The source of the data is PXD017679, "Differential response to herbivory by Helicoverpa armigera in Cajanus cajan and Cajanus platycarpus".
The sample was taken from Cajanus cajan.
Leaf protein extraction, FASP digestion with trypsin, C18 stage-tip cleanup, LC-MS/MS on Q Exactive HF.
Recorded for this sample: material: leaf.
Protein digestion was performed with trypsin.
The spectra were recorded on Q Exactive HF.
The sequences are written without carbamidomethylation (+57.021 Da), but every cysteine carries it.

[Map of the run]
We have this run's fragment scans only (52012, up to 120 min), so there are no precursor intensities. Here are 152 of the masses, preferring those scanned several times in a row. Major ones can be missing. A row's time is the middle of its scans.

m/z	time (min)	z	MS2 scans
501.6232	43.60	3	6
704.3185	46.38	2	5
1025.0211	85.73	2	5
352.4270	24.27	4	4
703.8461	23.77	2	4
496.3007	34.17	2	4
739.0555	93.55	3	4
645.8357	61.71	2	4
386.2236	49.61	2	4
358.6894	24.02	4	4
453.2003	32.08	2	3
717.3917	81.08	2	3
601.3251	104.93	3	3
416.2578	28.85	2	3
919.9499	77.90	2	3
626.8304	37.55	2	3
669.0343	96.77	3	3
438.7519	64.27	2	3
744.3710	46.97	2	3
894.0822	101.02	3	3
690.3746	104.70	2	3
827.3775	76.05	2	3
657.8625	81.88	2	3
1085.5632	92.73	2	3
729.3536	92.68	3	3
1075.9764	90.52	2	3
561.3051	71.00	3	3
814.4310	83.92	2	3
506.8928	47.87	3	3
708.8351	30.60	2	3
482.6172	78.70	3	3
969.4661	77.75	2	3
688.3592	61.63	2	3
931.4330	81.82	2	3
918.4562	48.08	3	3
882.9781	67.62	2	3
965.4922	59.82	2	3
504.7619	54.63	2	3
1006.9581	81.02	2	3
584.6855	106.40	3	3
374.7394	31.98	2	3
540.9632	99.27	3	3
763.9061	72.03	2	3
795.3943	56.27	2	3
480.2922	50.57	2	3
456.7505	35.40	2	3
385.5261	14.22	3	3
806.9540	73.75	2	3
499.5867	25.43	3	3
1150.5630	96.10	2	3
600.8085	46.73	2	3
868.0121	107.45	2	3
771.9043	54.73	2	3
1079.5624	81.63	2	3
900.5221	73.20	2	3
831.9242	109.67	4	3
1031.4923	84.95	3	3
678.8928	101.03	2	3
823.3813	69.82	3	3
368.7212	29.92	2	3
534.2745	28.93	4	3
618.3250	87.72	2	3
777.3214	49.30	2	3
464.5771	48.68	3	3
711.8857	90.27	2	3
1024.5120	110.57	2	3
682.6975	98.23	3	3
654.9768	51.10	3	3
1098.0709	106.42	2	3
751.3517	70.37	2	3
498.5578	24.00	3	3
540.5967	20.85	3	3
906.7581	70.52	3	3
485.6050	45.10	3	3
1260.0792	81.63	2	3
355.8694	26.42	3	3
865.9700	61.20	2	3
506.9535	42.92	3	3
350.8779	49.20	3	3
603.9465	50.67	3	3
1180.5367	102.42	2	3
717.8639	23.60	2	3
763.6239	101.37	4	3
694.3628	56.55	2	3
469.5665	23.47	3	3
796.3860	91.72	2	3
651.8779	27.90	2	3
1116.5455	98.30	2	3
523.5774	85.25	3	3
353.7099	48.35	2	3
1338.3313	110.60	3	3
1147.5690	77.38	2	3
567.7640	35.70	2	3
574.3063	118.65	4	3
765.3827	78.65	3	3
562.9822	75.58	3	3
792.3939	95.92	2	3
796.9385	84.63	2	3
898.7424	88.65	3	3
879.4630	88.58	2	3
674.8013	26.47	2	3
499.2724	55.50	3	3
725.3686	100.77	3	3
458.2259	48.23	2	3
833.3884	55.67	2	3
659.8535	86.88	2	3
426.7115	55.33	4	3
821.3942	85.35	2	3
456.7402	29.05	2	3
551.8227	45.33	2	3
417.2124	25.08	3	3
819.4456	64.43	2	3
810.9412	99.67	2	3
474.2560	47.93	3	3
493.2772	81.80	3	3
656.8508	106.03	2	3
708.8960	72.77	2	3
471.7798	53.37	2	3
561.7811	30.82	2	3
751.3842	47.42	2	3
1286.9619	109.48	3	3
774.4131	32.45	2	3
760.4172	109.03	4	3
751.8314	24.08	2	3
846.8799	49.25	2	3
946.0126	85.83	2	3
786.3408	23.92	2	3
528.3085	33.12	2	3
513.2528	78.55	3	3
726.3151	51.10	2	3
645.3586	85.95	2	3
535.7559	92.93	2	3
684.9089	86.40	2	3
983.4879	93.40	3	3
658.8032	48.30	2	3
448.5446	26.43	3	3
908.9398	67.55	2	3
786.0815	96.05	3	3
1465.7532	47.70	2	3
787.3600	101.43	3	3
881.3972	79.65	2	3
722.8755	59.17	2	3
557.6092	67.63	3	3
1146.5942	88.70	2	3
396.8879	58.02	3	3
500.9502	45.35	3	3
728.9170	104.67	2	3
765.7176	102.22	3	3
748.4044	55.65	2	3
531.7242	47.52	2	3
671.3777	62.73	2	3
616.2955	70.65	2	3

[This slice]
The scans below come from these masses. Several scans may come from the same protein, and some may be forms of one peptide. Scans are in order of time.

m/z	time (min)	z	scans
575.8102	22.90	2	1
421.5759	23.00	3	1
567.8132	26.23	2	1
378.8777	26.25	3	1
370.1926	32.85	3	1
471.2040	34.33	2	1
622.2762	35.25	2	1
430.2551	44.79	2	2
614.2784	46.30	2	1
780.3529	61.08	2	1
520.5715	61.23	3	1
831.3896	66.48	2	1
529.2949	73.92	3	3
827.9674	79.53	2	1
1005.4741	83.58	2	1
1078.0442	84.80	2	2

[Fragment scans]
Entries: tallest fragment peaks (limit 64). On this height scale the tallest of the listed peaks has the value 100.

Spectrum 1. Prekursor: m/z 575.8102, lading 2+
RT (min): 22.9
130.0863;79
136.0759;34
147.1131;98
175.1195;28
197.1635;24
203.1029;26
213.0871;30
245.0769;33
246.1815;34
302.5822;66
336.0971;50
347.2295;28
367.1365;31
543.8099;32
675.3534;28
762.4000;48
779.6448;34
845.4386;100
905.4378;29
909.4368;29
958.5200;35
Plausible peptides:
  KLM[+15.9949]AGSAETVK | confident
From: Succinate-semialdehyde dehydrogenase (KK1_014481, A0A151SW95)
Assignments: 130.0863 (y1-NH3), 147.1131 (y1), 246.1815 (y2), 347.2295 (y3), 543.8099 (precursor-CH4SO++), 675.3534 (b7), 762.4000 (y8), 845.4386 (y9-CH4SO), 905.4378 (b9), 909.4368 (y9), 958.5200 (y10-CH4SO)

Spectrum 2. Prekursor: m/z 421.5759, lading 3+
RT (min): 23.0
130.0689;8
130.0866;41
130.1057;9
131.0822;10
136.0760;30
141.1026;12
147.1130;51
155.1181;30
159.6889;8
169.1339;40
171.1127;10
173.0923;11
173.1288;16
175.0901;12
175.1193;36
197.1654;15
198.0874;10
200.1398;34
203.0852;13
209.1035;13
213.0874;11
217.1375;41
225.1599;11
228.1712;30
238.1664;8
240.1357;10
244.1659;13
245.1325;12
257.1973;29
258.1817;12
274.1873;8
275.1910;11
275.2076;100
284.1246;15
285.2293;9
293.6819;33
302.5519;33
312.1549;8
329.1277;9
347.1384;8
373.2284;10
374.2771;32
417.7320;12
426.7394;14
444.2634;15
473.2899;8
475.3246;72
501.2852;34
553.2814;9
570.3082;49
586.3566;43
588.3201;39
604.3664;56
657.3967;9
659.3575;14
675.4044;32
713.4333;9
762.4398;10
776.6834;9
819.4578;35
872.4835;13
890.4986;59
Plausible peptides:
  KLMAGSAETVKK | confident
From: Succinate-semialdehyde dehydrogenase (KK1_014481, A0A151SW95)
Assignments: 130.0866 (y1-NH3), 147.1130 (y1), 175.0901 (MA-CO internal), 203.0852 (MA internal), 217.1375 (LM-CO internal), 225.1599 (b2-NH3), 228.1712 (VK internal), 238.1664 (y4++), 245.1325 (LM internal), 257.1973 (y2-H2O), 258.1817 (y2-NH3), 275.2076 (y2), 293.6819 (y5-H2O++), 347.1384 (MAGS internal), 373.2284 (b3), 374.2771 (y3), 444.2634 (b4), 473.2899 (a5), 475.3246 (y4), 501.2852 (b5), 570.3082 (b6-H2O), 586.3566 (y5-H2O), 588.3201 (b6), 604.3664 (y5), 657.3967 (y6-H2O), 659.3575 (b7), 675.4044 (y6), 762.4398 (y7), 819.4578 (y8), 872.4835 (y9-H2O), 890.4986 (y9)

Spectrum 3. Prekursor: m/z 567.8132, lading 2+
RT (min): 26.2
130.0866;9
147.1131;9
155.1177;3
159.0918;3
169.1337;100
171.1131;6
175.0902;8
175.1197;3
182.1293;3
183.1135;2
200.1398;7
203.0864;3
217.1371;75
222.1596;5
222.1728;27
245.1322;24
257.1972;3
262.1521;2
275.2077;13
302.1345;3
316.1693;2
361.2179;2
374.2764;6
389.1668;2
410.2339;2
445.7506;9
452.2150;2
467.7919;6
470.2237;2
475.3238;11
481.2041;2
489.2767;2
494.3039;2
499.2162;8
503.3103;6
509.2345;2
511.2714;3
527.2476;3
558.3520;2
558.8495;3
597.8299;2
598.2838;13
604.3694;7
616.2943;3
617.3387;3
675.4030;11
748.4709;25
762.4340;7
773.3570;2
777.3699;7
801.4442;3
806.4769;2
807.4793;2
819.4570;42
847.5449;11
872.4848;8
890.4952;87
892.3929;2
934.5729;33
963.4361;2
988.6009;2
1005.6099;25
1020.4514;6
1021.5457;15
Relative to scan 2, the neutral mass is about 128.09 Da lighter. The peaks in common include that scan's y2, y3, y4, y5, y6, y7, y8 and y9. Moved by the same mass: that scan's b3 to 245.1322 (b2 here), b4 to 316.1693 (b3 here).
Plausible peptides:
  LMAGSAETVKK | confident
From: Succinate-semialdehyde dehydrogenase (KK1_014481, A0A151SW95)
Assignments: 130.0866 (y1-NH3), 147.1131 (y1), 175.0902 (MA-CO internal), 203.0864 (MA internal), 217.1371 (a2), 245.1322 (b2), 257.1972 (y2-H2O), 275.2077 (y2), 302.1345 (AET internal), 316.1693 (b3), 374.2764 (y3), 389.1668 (SAET internal), 410.2339 (y8++), 445.7506 (y9++), 475.3238 (y4), 511.2714 (y10++), 604.3694 (y5), 675.4030 (y6), 762.4340 (y7), 801.4442 (y8-H2O), 819.4570 (y8), 872.4848 (y9-H2O), 890.4952 (y9)

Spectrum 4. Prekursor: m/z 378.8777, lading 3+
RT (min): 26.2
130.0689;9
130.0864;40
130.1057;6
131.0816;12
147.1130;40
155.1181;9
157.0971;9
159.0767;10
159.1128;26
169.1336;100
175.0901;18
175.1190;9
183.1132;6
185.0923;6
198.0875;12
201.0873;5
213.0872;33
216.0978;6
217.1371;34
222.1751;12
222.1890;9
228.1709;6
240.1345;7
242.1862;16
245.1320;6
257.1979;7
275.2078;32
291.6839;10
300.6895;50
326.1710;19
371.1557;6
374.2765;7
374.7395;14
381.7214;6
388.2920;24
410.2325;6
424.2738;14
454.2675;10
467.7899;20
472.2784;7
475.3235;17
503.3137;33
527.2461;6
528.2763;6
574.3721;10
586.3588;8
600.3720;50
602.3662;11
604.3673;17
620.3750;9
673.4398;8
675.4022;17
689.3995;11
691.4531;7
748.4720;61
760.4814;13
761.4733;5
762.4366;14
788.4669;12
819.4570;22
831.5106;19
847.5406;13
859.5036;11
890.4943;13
Same neutral mass as scan 3, in a different charge state and at about the same time. The peaks in common include scan 3's y3, y4, y5, y6, y7, y8, y8++ and y9.
Plausible peptides:
  LMAGSAETVKK | confident
From: Succinate-semialdehyde dehydrogenase (KK1_014481, A0A151SW95)
Assignments: 130.0864 (y1-NH3), 147.1130 (y1), 198.0875 (AGS-H2O internal), 216.0978 (AGS internal), 217.1371 (a2), 245.1320 (b2), 257.1979 (y2-H2O), 275.2078 (y2), 374.2765 (y3), 381.7214 (y7++), 410.2325 (y8++), 475.3235 (y4), 586.3588 (y5-H2O), 604.3673 (y5), 675.4022 (y6), 762.4366 (y7), 819.4570 (y8), 890.4943 (y9)

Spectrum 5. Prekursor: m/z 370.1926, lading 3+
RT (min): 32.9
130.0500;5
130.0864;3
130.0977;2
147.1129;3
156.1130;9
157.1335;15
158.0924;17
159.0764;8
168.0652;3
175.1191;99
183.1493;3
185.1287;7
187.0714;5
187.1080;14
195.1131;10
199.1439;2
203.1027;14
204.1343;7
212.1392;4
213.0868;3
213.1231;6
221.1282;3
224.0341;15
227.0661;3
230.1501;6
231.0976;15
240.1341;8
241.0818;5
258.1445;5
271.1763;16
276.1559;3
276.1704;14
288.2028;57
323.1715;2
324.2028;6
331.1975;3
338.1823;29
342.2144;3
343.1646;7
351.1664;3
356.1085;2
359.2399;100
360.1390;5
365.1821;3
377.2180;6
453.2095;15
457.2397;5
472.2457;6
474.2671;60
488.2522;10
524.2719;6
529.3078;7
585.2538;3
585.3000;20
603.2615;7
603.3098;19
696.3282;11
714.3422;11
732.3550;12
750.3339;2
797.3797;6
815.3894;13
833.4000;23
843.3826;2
Plausible peptides:
  FKTEEDAIR | confident
From: Succinate-semialdehyde dehydrogenase (KK1_014481, A0A151SW95)
Assignments: 157.1335 (AI-CO internal), 158.0924 (y1-NH3), 159.0764 (DA-CO internal), 175.1191 (y1), 185.1287 (AI internal), 187.0714 (DA internal), 203.1027 (TE-CO internal), 212.1392 (KT-H2O internal), 213.0868 (TE-H2O internal), 230.1501 (KT internal), 231.0976 (TE internal), 271.1763 (y2-NH3), 276.1704 (b2), 288.2028 (y2), 342.2144 (y3-NH3), 359.2399 (y3), 360.1390 (TEE internal), 377.2180 (b3), 457.2397 (y4-NH3), 472.2457 (y8-H2O++), 474.2671 (y4), 488.2522 (b4-H2O), 585.3000 (y5-H2O), 603.3098 (y5), 714.3422 (y6-H2O), 732.3550 (y6), 750.3339 (b6), 815.3894 (y7-H2O), 833.4000 (y7)

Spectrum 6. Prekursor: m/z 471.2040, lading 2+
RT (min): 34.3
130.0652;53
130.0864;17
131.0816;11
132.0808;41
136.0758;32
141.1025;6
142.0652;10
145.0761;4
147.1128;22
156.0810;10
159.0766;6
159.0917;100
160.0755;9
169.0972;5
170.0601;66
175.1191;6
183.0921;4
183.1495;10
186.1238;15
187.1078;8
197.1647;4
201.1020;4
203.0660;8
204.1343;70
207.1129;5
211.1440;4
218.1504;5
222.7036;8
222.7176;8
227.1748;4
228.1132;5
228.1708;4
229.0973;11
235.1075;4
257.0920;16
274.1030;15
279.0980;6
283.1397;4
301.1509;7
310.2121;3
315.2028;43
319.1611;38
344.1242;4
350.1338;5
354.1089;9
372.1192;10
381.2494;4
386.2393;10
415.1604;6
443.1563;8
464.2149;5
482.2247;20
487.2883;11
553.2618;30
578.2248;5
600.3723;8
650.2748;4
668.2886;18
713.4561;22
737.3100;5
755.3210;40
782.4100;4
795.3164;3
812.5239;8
Plausible peptides:
  WSDAYDGK | confident
From: Succinate-semialdehyde dehydrogenase (KK1_014481, A0A151SW95)
Assignments: 130.0864 (y1-NH3), 136.0758 (imm(Y)), 147.1128 (y1), 159.0917 (imm(W)), 186.1238 (y2-H2O), 187.1078 (y2-NH3), 203.0660 (SD internal), 204.1343 (y2), 207.1129 (AY-CO internal), 235.1075 (AY internal), 274.1030 (SDA internal), 279.0980 (YD internal), 301.1509 (y3-H2O), 319.1611 (y3), 350.1338 (DAY internal), 464.2149 (y4-H2O), 482.2247 (y4), 553.2618 (y5), 650.2748 (y6-H2O), 668.2886 (y6), 737.3100 (y7-H2O), 755.3210 (y7)
Likely also present: KVIITAPAK (2+), giving 218.1504 (y2), 228.1708 (b2), 315.2028 (y3), 386.2393 (y4), 487.2883 (y5), 600.3723 (y6), 713.4561 (y7), 812.5239 (y8)

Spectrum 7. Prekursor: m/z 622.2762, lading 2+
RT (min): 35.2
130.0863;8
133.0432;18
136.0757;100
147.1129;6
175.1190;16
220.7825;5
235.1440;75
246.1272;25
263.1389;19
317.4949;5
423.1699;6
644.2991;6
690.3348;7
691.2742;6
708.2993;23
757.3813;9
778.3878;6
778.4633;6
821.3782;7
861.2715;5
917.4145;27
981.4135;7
Plausible peptides:
  YVCLGNM[+15.9949]NKE | fairly confident
From: Succinate-semialdehyde dehydrogenase (KK1_014481, A0A151SW95)
Assignments: 133.0432 (imm(C(cam))), 136.0757 (imm(Y)), 235.1440 (a2), 263.1389 (b2), 423.1699 (b3), 644.2991 (y6-CH4SO), 691.2742 (y6-NH3), 708.2993 (y6), 757.3813 (y7-CH4SO), 821.3782 (y7), 917.4145 (y8-CH4SO), 981.4135 (y8)

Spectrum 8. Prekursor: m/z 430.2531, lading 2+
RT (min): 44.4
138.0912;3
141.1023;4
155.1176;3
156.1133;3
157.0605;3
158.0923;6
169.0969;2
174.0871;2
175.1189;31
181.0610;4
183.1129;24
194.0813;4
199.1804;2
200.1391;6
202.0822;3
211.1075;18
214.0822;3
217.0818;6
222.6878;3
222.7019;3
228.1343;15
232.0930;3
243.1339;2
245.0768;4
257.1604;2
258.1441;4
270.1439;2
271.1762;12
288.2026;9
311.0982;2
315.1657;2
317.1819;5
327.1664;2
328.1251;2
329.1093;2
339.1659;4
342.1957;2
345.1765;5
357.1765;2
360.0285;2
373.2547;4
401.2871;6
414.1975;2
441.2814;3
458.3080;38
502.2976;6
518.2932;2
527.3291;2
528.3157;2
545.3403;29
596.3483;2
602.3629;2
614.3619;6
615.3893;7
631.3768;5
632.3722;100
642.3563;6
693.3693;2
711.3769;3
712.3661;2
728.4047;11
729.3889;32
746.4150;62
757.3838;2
Plausible peptides:
  LNSSGLLR | confident
From: Succinate-semialdehyde dehydrogenase (KK1_014481, A0A151SW95)
Assignments: 158.0923 (y1-NH3), 174.0871 (NS-CO internal), 175.1189 (y1), 200.1391 (a2), 202.0822 (NS internal), 211.1075 (b2-NH3), 214.0822 (SSG-H2O internal), 228.1343 (b2), 232.0930 (SSG internal), 258.1441 (SGL internal), 271.1762 (y2-NH3), 288.2026 (y2), 315.1657 (b3), 345.1765 (SSGL internal), 401.2871 (y3), 441.2814 (y4-NH3), 458.3080 (y4), 527.3291 (y5-H2O), 528.3157 (y5-NH3), 545.3403 (y5), 614.3619 (y6-H2O), 632.3722 (y6), 728.4047 (y7-H2O), 729.3889 (y7-NH3), 746.4150 (y7)

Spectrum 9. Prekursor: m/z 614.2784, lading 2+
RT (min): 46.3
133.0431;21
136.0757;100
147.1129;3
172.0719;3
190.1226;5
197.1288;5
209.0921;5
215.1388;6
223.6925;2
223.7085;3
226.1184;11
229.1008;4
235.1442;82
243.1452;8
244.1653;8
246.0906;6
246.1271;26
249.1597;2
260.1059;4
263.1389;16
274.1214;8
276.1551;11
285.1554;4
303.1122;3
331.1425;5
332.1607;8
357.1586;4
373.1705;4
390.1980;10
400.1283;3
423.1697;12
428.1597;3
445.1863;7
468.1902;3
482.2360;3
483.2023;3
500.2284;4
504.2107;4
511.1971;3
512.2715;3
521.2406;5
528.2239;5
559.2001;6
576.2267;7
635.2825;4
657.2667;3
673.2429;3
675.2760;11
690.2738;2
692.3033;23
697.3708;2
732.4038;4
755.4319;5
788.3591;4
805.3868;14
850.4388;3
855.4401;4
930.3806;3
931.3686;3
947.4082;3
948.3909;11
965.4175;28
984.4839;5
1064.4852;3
Relative to scan 7, this peptide measures about 16.00 Da lighter. The peaks in common include scan 7's b2 and b3. Shifted by that mass: scan 7's y6 to 692.3033, y7 to 805.3868, y8 to 965.4175.
Plausible peptides:
  YVCLGNMNKE | confident
From: Succinate-semialdehyde dehydrogenase (KK1_014481, A0A151SW95)
Assignments: 133.0431 (imm(C(cam))), 136.0757 (imm(Y)), 172.0719 (GN internal), 235.1442 (a2), 243.1452 (NK internal), 246.0906 (NM internal), 246.1271 (CL-CO internal), 260.1059 (VC internal), 263.1389 (b2), 274.1214 (CL internal), 276.1551 (y2), 285.1554 (LGN internal), 303.1122 (GNM internal), 331.1425 (CLG internal), 373.1705 (y3-NH3), 390.1980 (y3), 423.1697 (b3), 445.1863 (CLGN internal), 504.2107 (y4-NH3), 521.2406 (y4), 635.2825 (y5), 675.2760 (y6-NH3), 692.3033 (y6), 788.3591 (y7-NH3), 805.3868 (y7), 947.4082 (y8-H2O), 948.3909 (y8-NH3), 965.4175 (y8), 1064.4852 (y9)

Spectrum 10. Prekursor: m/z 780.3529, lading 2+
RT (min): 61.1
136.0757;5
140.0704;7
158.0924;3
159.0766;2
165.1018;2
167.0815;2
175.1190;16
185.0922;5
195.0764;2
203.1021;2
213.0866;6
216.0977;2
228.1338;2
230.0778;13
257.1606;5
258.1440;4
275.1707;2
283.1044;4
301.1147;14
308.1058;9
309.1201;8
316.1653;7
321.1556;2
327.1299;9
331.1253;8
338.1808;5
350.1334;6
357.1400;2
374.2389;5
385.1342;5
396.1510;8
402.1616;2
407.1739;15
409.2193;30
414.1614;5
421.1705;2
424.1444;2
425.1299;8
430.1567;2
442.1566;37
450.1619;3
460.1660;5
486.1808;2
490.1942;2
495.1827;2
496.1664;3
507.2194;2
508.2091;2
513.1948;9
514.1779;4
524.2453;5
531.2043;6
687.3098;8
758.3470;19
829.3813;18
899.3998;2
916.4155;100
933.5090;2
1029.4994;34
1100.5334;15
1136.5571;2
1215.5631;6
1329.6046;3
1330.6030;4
Plausible peptides:
  ETNDAISAAYDAYR | confident
From: Succinate-semialdehyde dehydrogenase (KK1_014481, A0A151SW95)
Assignments: 136.0757 (imm(Y)), 158.0924 (y1-NH3), 159.0766 (SA internal), 175.1190 (y1), 203.1021 (a2), 213.0866 (b2-H2O), 216.0977 (TN internal), 230.0778 (ND internal), 301.1147 (NDA internal), 321.1556 (y2-NH3), 327.1299 (b3-H2O), 331.1253 (TND internal), 338.1808 (y2), 350.1334 (AYD internal), 402.1616 (TNDA internal), 409.2193 (y3), 421.1705 (AAYD internal), 442.1566 (b4-H2O), 460.1660 (b4), 507.2194 (y4-NH3), 513.1948 (b5-H2O), 514.1779 (b5-NH3), 524.2453 (y4), 531.2043 (b5), 687.3098 (y5), 758.3470 (y6), 829.3813 (y7), 916.4155 (y8), 1029.4994 (y9), 1100.5334 (y10), 1215.5631 (y11), 1329.6046 (y12), 1330.6030 (y12 isotope)

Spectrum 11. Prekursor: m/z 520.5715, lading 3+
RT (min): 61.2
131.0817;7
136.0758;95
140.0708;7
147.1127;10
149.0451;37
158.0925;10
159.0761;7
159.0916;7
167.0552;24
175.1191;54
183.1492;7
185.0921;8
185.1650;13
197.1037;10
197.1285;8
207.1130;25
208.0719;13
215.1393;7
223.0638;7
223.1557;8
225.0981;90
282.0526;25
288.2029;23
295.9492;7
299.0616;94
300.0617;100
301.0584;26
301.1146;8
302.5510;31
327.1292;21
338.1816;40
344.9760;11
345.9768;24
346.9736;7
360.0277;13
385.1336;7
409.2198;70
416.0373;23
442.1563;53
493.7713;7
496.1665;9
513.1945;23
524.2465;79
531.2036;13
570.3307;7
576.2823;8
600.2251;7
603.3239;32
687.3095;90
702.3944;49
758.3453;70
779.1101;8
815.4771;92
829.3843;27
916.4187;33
Same neutral mass as scan 10, at another charge and at about the same time. Recurring here: that scan's y1, y2, y3, y4, y5, y6, y7 and y8.
Plausible peptides:
  ETNDAISAAYDAYR | confident
From: Succinate-semialdehyde dehydrogenase (KK1_014481, A0A151SW95)
Assignments: 131.0817 (SA-CO internal), 136.0758 (imm(Y)), 158.0925 (y1-NH3), 159.0761 (SA internal), 175.1191 (y1), 301.1146 (NDA internal), 327.1292 (b3-H2O), 338.1816 (y2), 409.2198 (y3), 442.1563 (b4-H2O), 513.1945 (b5-H2O), 524.2465 (y4), 531.2036 (b5), 687.3095 (y5), 758.3453 (y6), 829.3843 (y7), 916.4187 (y8)

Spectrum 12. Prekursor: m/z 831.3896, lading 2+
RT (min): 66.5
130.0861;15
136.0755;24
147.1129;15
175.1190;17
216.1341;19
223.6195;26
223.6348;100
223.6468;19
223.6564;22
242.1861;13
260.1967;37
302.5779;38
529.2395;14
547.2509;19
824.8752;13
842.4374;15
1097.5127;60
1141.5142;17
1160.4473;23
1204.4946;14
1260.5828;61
Plausible peptides:
  EGSKYGMDEYLEIK | fairly confident
From: Succinate-semialdehyde dehydrogenase (KK1_014481, A0A151SW95)
Assignments: 130.0861 (y1-NH3), 136.0755 (imm(Y)), 147.1129 (y1), 216.1341 (SK internal), 242.1861 (y2-H2O), 260.1967 (y2), 547.2509 (b5-H2O), 1097.5127 (y9), 1160.4473 (b10), 1260.5828 (y10)

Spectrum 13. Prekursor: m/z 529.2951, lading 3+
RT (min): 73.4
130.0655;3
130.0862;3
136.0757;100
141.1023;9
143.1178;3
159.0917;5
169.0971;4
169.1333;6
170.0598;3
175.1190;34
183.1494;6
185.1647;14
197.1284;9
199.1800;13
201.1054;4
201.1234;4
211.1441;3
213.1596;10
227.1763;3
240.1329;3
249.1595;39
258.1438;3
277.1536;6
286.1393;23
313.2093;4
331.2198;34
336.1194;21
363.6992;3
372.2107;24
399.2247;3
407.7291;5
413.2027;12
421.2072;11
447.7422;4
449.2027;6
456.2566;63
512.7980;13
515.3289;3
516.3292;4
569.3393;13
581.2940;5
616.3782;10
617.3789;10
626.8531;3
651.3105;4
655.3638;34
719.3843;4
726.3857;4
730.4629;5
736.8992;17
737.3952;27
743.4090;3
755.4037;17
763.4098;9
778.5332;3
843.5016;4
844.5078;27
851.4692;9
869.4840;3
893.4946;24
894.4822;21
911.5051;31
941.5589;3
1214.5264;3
Plausible peptides:
  IYGDIIPAPLSDRR | confident
From: Succinate-semialdehyde dehydrogenase (KK1_014481, A0A151SW95)
Assignments: 136.0757 (imm(Y)), 141.1023 (PA-CO internal), 169.0971 (PA internal), 175.1190 (y1), 183.1494 (IP-CO internal), 199.1800 (II-CO internal), 201.1234 (LS internal), 211.1441 (IP internal), 227.1763 (II internal), 249.1595 (a2), 277.1536 (b2), 286.1393 (GDI internal), 313.2093 (y2-H2O), 331.2198 (y2), 336.1194 (YGD internal), 363.6992 (y6-NH3++), 372.2107 (y6++), 399.2247 (GDII internal), 407.7291 (y7++), 413.2027 (PLSD internal), 421.2072 (a4), 447.7422 (y8-NH3++), 449.2027 (b4), 456.2566 (y8++), 512.7980 (y9++), 569.3393 (y10++), 581.2940 (PAPLSD internal), 626.8531 (y11++), 655.3638 (y12++), 726.3857 (y6-NH3), 736.8992 (y13++), 737.3952 (y13++ isotope), 743.4090 (y6), 893.4946 (y8-H2O), 894.4822 (y8-NH3), 911.5051 (y8)

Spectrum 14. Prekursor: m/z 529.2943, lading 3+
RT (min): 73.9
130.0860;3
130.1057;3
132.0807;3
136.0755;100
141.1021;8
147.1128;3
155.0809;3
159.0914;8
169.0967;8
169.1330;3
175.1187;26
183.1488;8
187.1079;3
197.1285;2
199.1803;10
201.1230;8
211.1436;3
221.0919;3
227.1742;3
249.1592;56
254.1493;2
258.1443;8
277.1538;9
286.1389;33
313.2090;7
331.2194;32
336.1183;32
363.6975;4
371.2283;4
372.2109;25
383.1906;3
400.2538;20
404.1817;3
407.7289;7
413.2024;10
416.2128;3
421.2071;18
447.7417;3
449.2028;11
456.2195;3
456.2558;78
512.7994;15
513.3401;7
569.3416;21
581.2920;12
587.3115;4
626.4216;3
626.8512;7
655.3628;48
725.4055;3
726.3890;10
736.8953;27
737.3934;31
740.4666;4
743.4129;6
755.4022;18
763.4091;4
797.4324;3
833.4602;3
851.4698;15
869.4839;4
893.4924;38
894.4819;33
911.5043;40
Same precursor as scan 13. The peaks in common include scan 13's y7++, y8, y8++, y9++, y10++, y11++, y12++ and y13++.
Plausible peptides:
  IYGDIIPAPLSDRR | confident
From: Succinate-semialdehyde dehydrogenase (KK1_014481, A0A151SW95)
Assignments: 136.0755 (imm(Y)), 141.1021 (PA-CO internal), 169.0967 (PA internal), 175.1187 (y1), 183.1488 (IP-CO internal), 199.1803 (II-CO internal), 201.1230 (LS internal), 211.1436 (IP internal), 221.0919 (YG internal), 227.1742 (II internal), 249.1592 (a2), 277.1538 (b2), 286.1389 (GDI internal), 313.2090 (y2-H2O), 331.2194 (y2), 336.1183 (YGD internal), 363.6975 (y6-NH3++), 372.2109 (y6++), 407.7289 (y7++), 413.2024 (PLSD internal), 421.2071 (a4), 447.7417 (y8-NH3++), 449.2028 (b4), 456.2558 (y8++), 512.7994 (y9++), 569.3416 (y10++), 581.2920 (PAPLSD internal), 626.8512 (y11++), 655.3628 (y12++), 725.4055 (y6-H2O), 726.3890 (y6-NH3), 736.8953 (y13++), 737.3934 (y13++ isotope), 743.4129 (y6), 797.4324 (y7-NH3), 893.4924 (y8-H2O), 894.4819 (y8-NH3), 911.5043 (y8)

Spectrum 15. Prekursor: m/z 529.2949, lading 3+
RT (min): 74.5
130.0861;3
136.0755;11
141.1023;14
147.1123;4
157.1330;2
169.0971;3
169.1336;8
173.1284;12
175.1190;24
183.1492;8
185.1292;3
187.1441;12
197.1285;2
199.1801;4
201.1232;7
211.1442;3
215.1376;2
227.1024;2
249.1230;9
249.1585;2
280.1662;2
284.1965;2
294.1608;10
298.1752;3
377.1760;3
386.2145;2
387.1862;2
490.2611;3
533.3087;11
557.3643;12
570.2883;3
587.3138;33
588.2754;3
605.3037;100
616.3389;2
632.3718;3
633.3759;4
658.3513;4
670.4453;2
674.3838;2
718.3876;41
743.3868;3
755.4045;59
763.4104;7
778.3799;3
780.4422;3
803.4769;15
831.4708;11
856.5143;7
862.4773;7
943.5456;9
Plausible peptides:
  RIYGDIIPAPLSDR | confident
From: Succinate-semialdehyde dehydrogenase (KK1_014481, A0A151SW95)
Assignments: 136.0755 (imm(Y)), 141.1023 (PA-CO internal), 169.0971 (PA internal), 173.1284 (LS-CO internal), 175.1190 (y1), 183.1492 (IP-CO internal), 201.1232 (LS internal), 211.1442 (IP internal), 280.1662 (PLS-H2O internal), 294.1608 (y5++), 298.1752 (PLS internal), 377.1760 (y3), 490.2611 (y4), 570.2883 (y5-NH3), 587.3138 (y5), 588.2754 (b5-NH3), 605.3037 (b5), 658.3513 (y6), 718.3876 (b6), 755.4045 (y7), 803.4769 (a7), 831.4708 (b7)

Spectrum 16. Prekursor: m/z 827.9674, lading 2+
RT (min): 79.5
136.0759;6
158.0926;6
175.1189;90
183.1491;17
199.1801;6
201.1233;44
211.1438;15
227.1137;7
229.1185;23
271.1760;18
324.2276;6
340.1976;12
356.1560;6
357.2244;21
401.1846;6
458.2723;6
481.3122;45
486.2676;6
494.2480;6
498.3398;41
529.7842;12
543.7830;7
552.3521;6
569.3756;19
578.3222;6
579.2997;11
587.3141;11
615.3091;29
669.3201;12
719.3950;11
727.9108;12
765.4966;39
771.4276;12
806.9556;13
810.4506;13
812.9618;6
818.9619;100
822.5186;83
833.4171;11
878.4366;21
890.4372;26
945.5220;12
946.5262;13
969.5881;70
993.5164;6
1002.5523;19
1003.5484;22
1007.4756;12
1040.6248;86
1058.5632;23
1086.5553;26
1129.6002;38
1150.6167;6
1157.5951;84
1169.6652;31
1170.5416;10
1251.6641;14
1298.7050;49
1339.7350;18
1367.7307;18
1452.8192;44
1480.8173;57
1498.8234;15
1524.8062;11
Plausible peptides:
  ISREEAFGPVAPLLR | confident
From: Succinate-semialdehyde dehydrogenase (KK1_014481, A0A151SW95)
Assignments: 158.0926 (y1-NH3), 175.1189 (y1), 183.1491 (PL-CO internal), 201.1233 (b2), 211.1438 (PL internal), 271.1760 (y2-NH3), 324.2276 (PLL internal), 340.1976 (b3-NH3), 357.2244 (b3), 458.2723 (a4), 481.3122 (y4-NH3), 486.2676 (b4), 494.2480 (b9++), 498.3398 (y4), 543.7830 (b10++), 552.3521 (y5-NH3), 569.3756 (y5), 579.2997 (b11++), 587.3141 (a5), 615.3091 (b5), 669.3201 (b6-NH3), 719.3950 (y13-NH3++), 727.9108 (y13++), 765.4966 (y7), 771.4276 (y14++), 818.9619 (precursor-H2O++), 822.5186 (y8), 833.4171 (b7), 890.4372 (b8), 969.5881 (y9), 1040.6248 (y10), 1058.5632 (a10), 1086.5553 (b10), 1129.6002 (a11), 1157.5951 (b11), 1169.6652 (y11), 1298.7050 (y12), 1339.7350 (a13), 1367.7307 (b13), 1452.8192 (a14), 1480.8173 (b14), 1524.8062 (y14-NH3)

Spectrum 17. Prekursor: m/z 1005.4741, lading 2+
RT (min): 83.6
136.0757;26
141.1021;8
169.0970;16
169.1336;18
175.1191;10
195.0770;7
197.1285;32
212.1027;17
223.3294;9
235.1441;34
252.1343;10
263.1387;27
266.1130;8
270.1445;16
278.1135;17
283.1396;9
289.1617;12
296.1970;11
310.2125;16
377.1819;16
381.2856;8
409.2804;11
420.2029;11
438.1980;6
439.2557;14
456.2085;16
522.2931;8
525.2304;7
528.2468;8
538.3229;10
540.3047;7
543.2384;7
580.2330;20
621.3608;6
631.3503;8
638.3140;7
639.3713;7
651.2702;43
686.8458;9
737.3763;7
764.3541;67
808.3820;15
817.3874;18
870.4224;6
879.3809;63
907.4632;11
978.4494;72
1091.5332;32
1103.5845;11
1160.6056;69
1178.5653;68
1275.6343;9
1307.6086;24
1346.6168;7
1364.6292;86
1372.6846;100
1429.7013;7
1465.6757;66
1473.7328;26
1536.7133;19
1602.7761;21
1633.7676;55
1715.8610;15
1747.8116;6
Plausible peptides:
  VYNPATGESIVDIACMGGR | confident
From: Succinate-semialdehyde dehydrogenase (KK1_014481, A0A151SW95)
Assignments: 136.0757 (imm(Y)), 141.1021 (PA-CO internal), 169.0970 (PA internal), 175.1191 (y1), 212.1027 (NP internal), 235.1441 (a2), 252.1343 (PAT-H2O internal), 263.1387 (b2), 270.1445 (PAT internal), 278.1135 (YN internal), 283.1396 (NPA internal), 289.1617 (y3), 377.1819 (b3), 420.2029 (y4), 456.2085 (PATGE internal), 528.2468 (b5-NH3), 543.2384 (PATGES internal), 580.2330 (y5), 651.2702 (y6), 764.3541 (y7), 808.3820 (y16-H2O++), 817.3874 (y16++), 879.3809 (y8), 978.4494 (y9), 1091.5332 (y10), 1178.5653 (y11), 1307.6086 (y12), 1346.6168 (y13-H2O), 1364.6292 (y13), 1465.6757 (y14), 1536.7133 (y15), 1633.7676 (y16), 1747.8116 (y17)
Likely also present: VPVLETPDGPVFESNAIAR (2+), giving 197.1285 (b2), 296.1970 (b3), 409.2804 (b4), 538.3229 (b5), 631.3503 (y6), 639.3713 (b6), 907.4632 (y8), 1103.5845 (y10), 1160.6056 (y11), 1275.6343 (y12), 1372.6846 (y13), 1473.7328 (y14), 1602.7761 (y15), 1715.8610 (y16)

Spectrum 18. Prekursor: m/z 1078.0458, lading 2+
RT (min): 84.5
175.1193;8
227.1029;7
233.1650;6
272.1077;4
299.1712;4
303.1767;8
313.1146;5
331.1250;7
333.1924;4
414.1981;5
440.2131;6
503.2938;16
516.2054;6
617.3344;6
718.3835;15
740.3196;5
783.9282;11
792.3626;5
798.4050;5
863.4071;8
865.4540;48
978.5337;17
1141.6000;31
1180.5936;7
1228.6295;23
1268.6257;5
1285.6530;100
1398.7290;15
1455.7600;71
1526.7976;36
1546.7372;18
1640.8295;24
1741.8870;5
Plausible peptides:
  IANDTNAGLGSYIFTNSIQR | confident
From: Succinate-semialdehyde dehydrogenase (KK1_014481, A0A151SW95)
Assignments: 175.1193 (y1), 299.1712 (b3), 303.1767 (y2), 313.1146 (NDT-H2O internal), 331.1250 (NDT internal), 414.1981 (b4), 503.2938 (y4), 617.3344 (y5), 718.3835 (y6), 740.3196 (b8-NH3), 865.4540 (y7), 978.5337 (y8), 1141.6000 (y9), 1228.6295 (y10), 1268.6257 (y11-NH3), 1285.6530 (y11), 1398.7290 (y12), 1455.7600 (y13), 1526.7976 (y14), 1640.8295 (y15), 1741.8870 (y16)

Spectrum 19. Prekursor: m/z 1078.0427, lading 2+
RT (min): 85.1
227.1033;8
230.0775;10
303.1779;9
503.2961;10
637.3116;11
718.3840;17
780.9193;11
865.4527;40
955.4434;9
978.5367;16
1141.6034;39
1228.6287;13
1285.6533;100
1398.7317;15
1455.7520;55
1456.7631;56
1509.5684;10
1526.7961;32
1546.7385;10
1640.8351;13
Same precursor as scan 18. Shared peaks include scan 18's y8, y9, y10, y11, y12, y13, y14 and y15.
Plausible peptides:
  IANDTNAGLGSYIFTNSIQR | confident
From: Succinate-semialdehyde dehydrogenase (KK1_014481, A0A151SW95)
Assignments: 230.0775 (ND internal), 303.1779 (y2), 503.2961 (y4), 718.3840 (y6), 865.4527 (y7), 978.5367 (y8), 1141.6034 (y9), 1228.6287 (y10), 1285.6533 (y11), 1398.7317 (y12), 1455.7520 (y13), 1456.7631 (y13 isotope), 1526.7961 (y14), 1640.8351 (y15)

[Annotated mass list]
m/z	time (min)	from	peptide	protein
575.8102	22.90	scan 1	KLM[+15.9949]AGSAETVK	Succinate-semialdehyde dehydrogenase (A0A151SW95)
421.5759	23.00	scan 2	KLMAGSAETVKK	Succinate-semialdehyde dehydrogenase (A0A151SW95)
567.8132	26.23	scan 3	LMAGSAETVKK	Succinate-semialdehyde dehydrogenase (A0A151SW95)
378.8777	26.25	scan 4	LMAGSAETVKK	Succinate-semialdehyde dehydrogenase (A0A151SW95)
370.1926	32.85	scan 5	FKTEEDAIR	Succinate-semialdehyde dehydrogenase (A0A151SW95)
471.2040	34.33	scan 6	WSDAYDGK	Succinate-semialdehyde dehydrogenase (A0A151SW95)
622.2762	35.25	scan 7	YVCLGNM[+15.9949]NKE	Succinate-semialdehyde dehydrogenase (A0A151SW95)
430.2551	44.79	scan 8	LNSSGLLR	Succinate-semialdehyde dehydrogenase (A0A151SW95)
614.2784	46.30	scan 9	YVCLGNMNKE	Succinate-semialdehyde dehydrogenase (A0A151SW95)
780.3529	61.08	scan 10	ETNDAISAAYDAYR	Succinate-semialdehyde dehydrogenase (A0A151SW95)
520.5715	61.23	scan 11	ETNDAISAAYDAYR	Succinate-semialdehyde dehydrogenase (A0A151SW95)
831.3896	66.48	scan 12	EGSKYGMDEYLEIK	Succinate-semialdehyde dehydrogenase (A0A151SW95)
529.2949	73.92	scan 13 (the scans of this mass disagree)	IYGDIIPAPLSDRR	Succinate-semialdehyde dehydrogenase (A0A151SW95)
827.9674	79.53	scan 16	ISREEAFGPVAPLLR	Succinate-semialdehyde dehydrogenase (A0A151SW95)
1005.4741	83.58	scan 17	VYNPATGESIVDIACMGGR	Succinate-semialdehyde dehydrogenase (A0A151SW95)
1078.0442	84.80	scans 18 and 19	IANDTNAGLGSYIFTNSIQR	Succinate-semialdehyde dehydrogenase (A0A151SW95)

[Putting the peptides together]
- Scans 1, 2, 3, 4, 5, 6, 7, 8, 9, 10, 11, 12, 13, 14, 15, 16, 17, 18 and 19: 14 peptides of Succinate-semialdehyde dehydrogenase (KK1_014481, A0A151SW95). These scans cover residues 12-19, 28-35, 39-71, 134-148, 249-260, 380-423 and 461-484 of its 484 residues.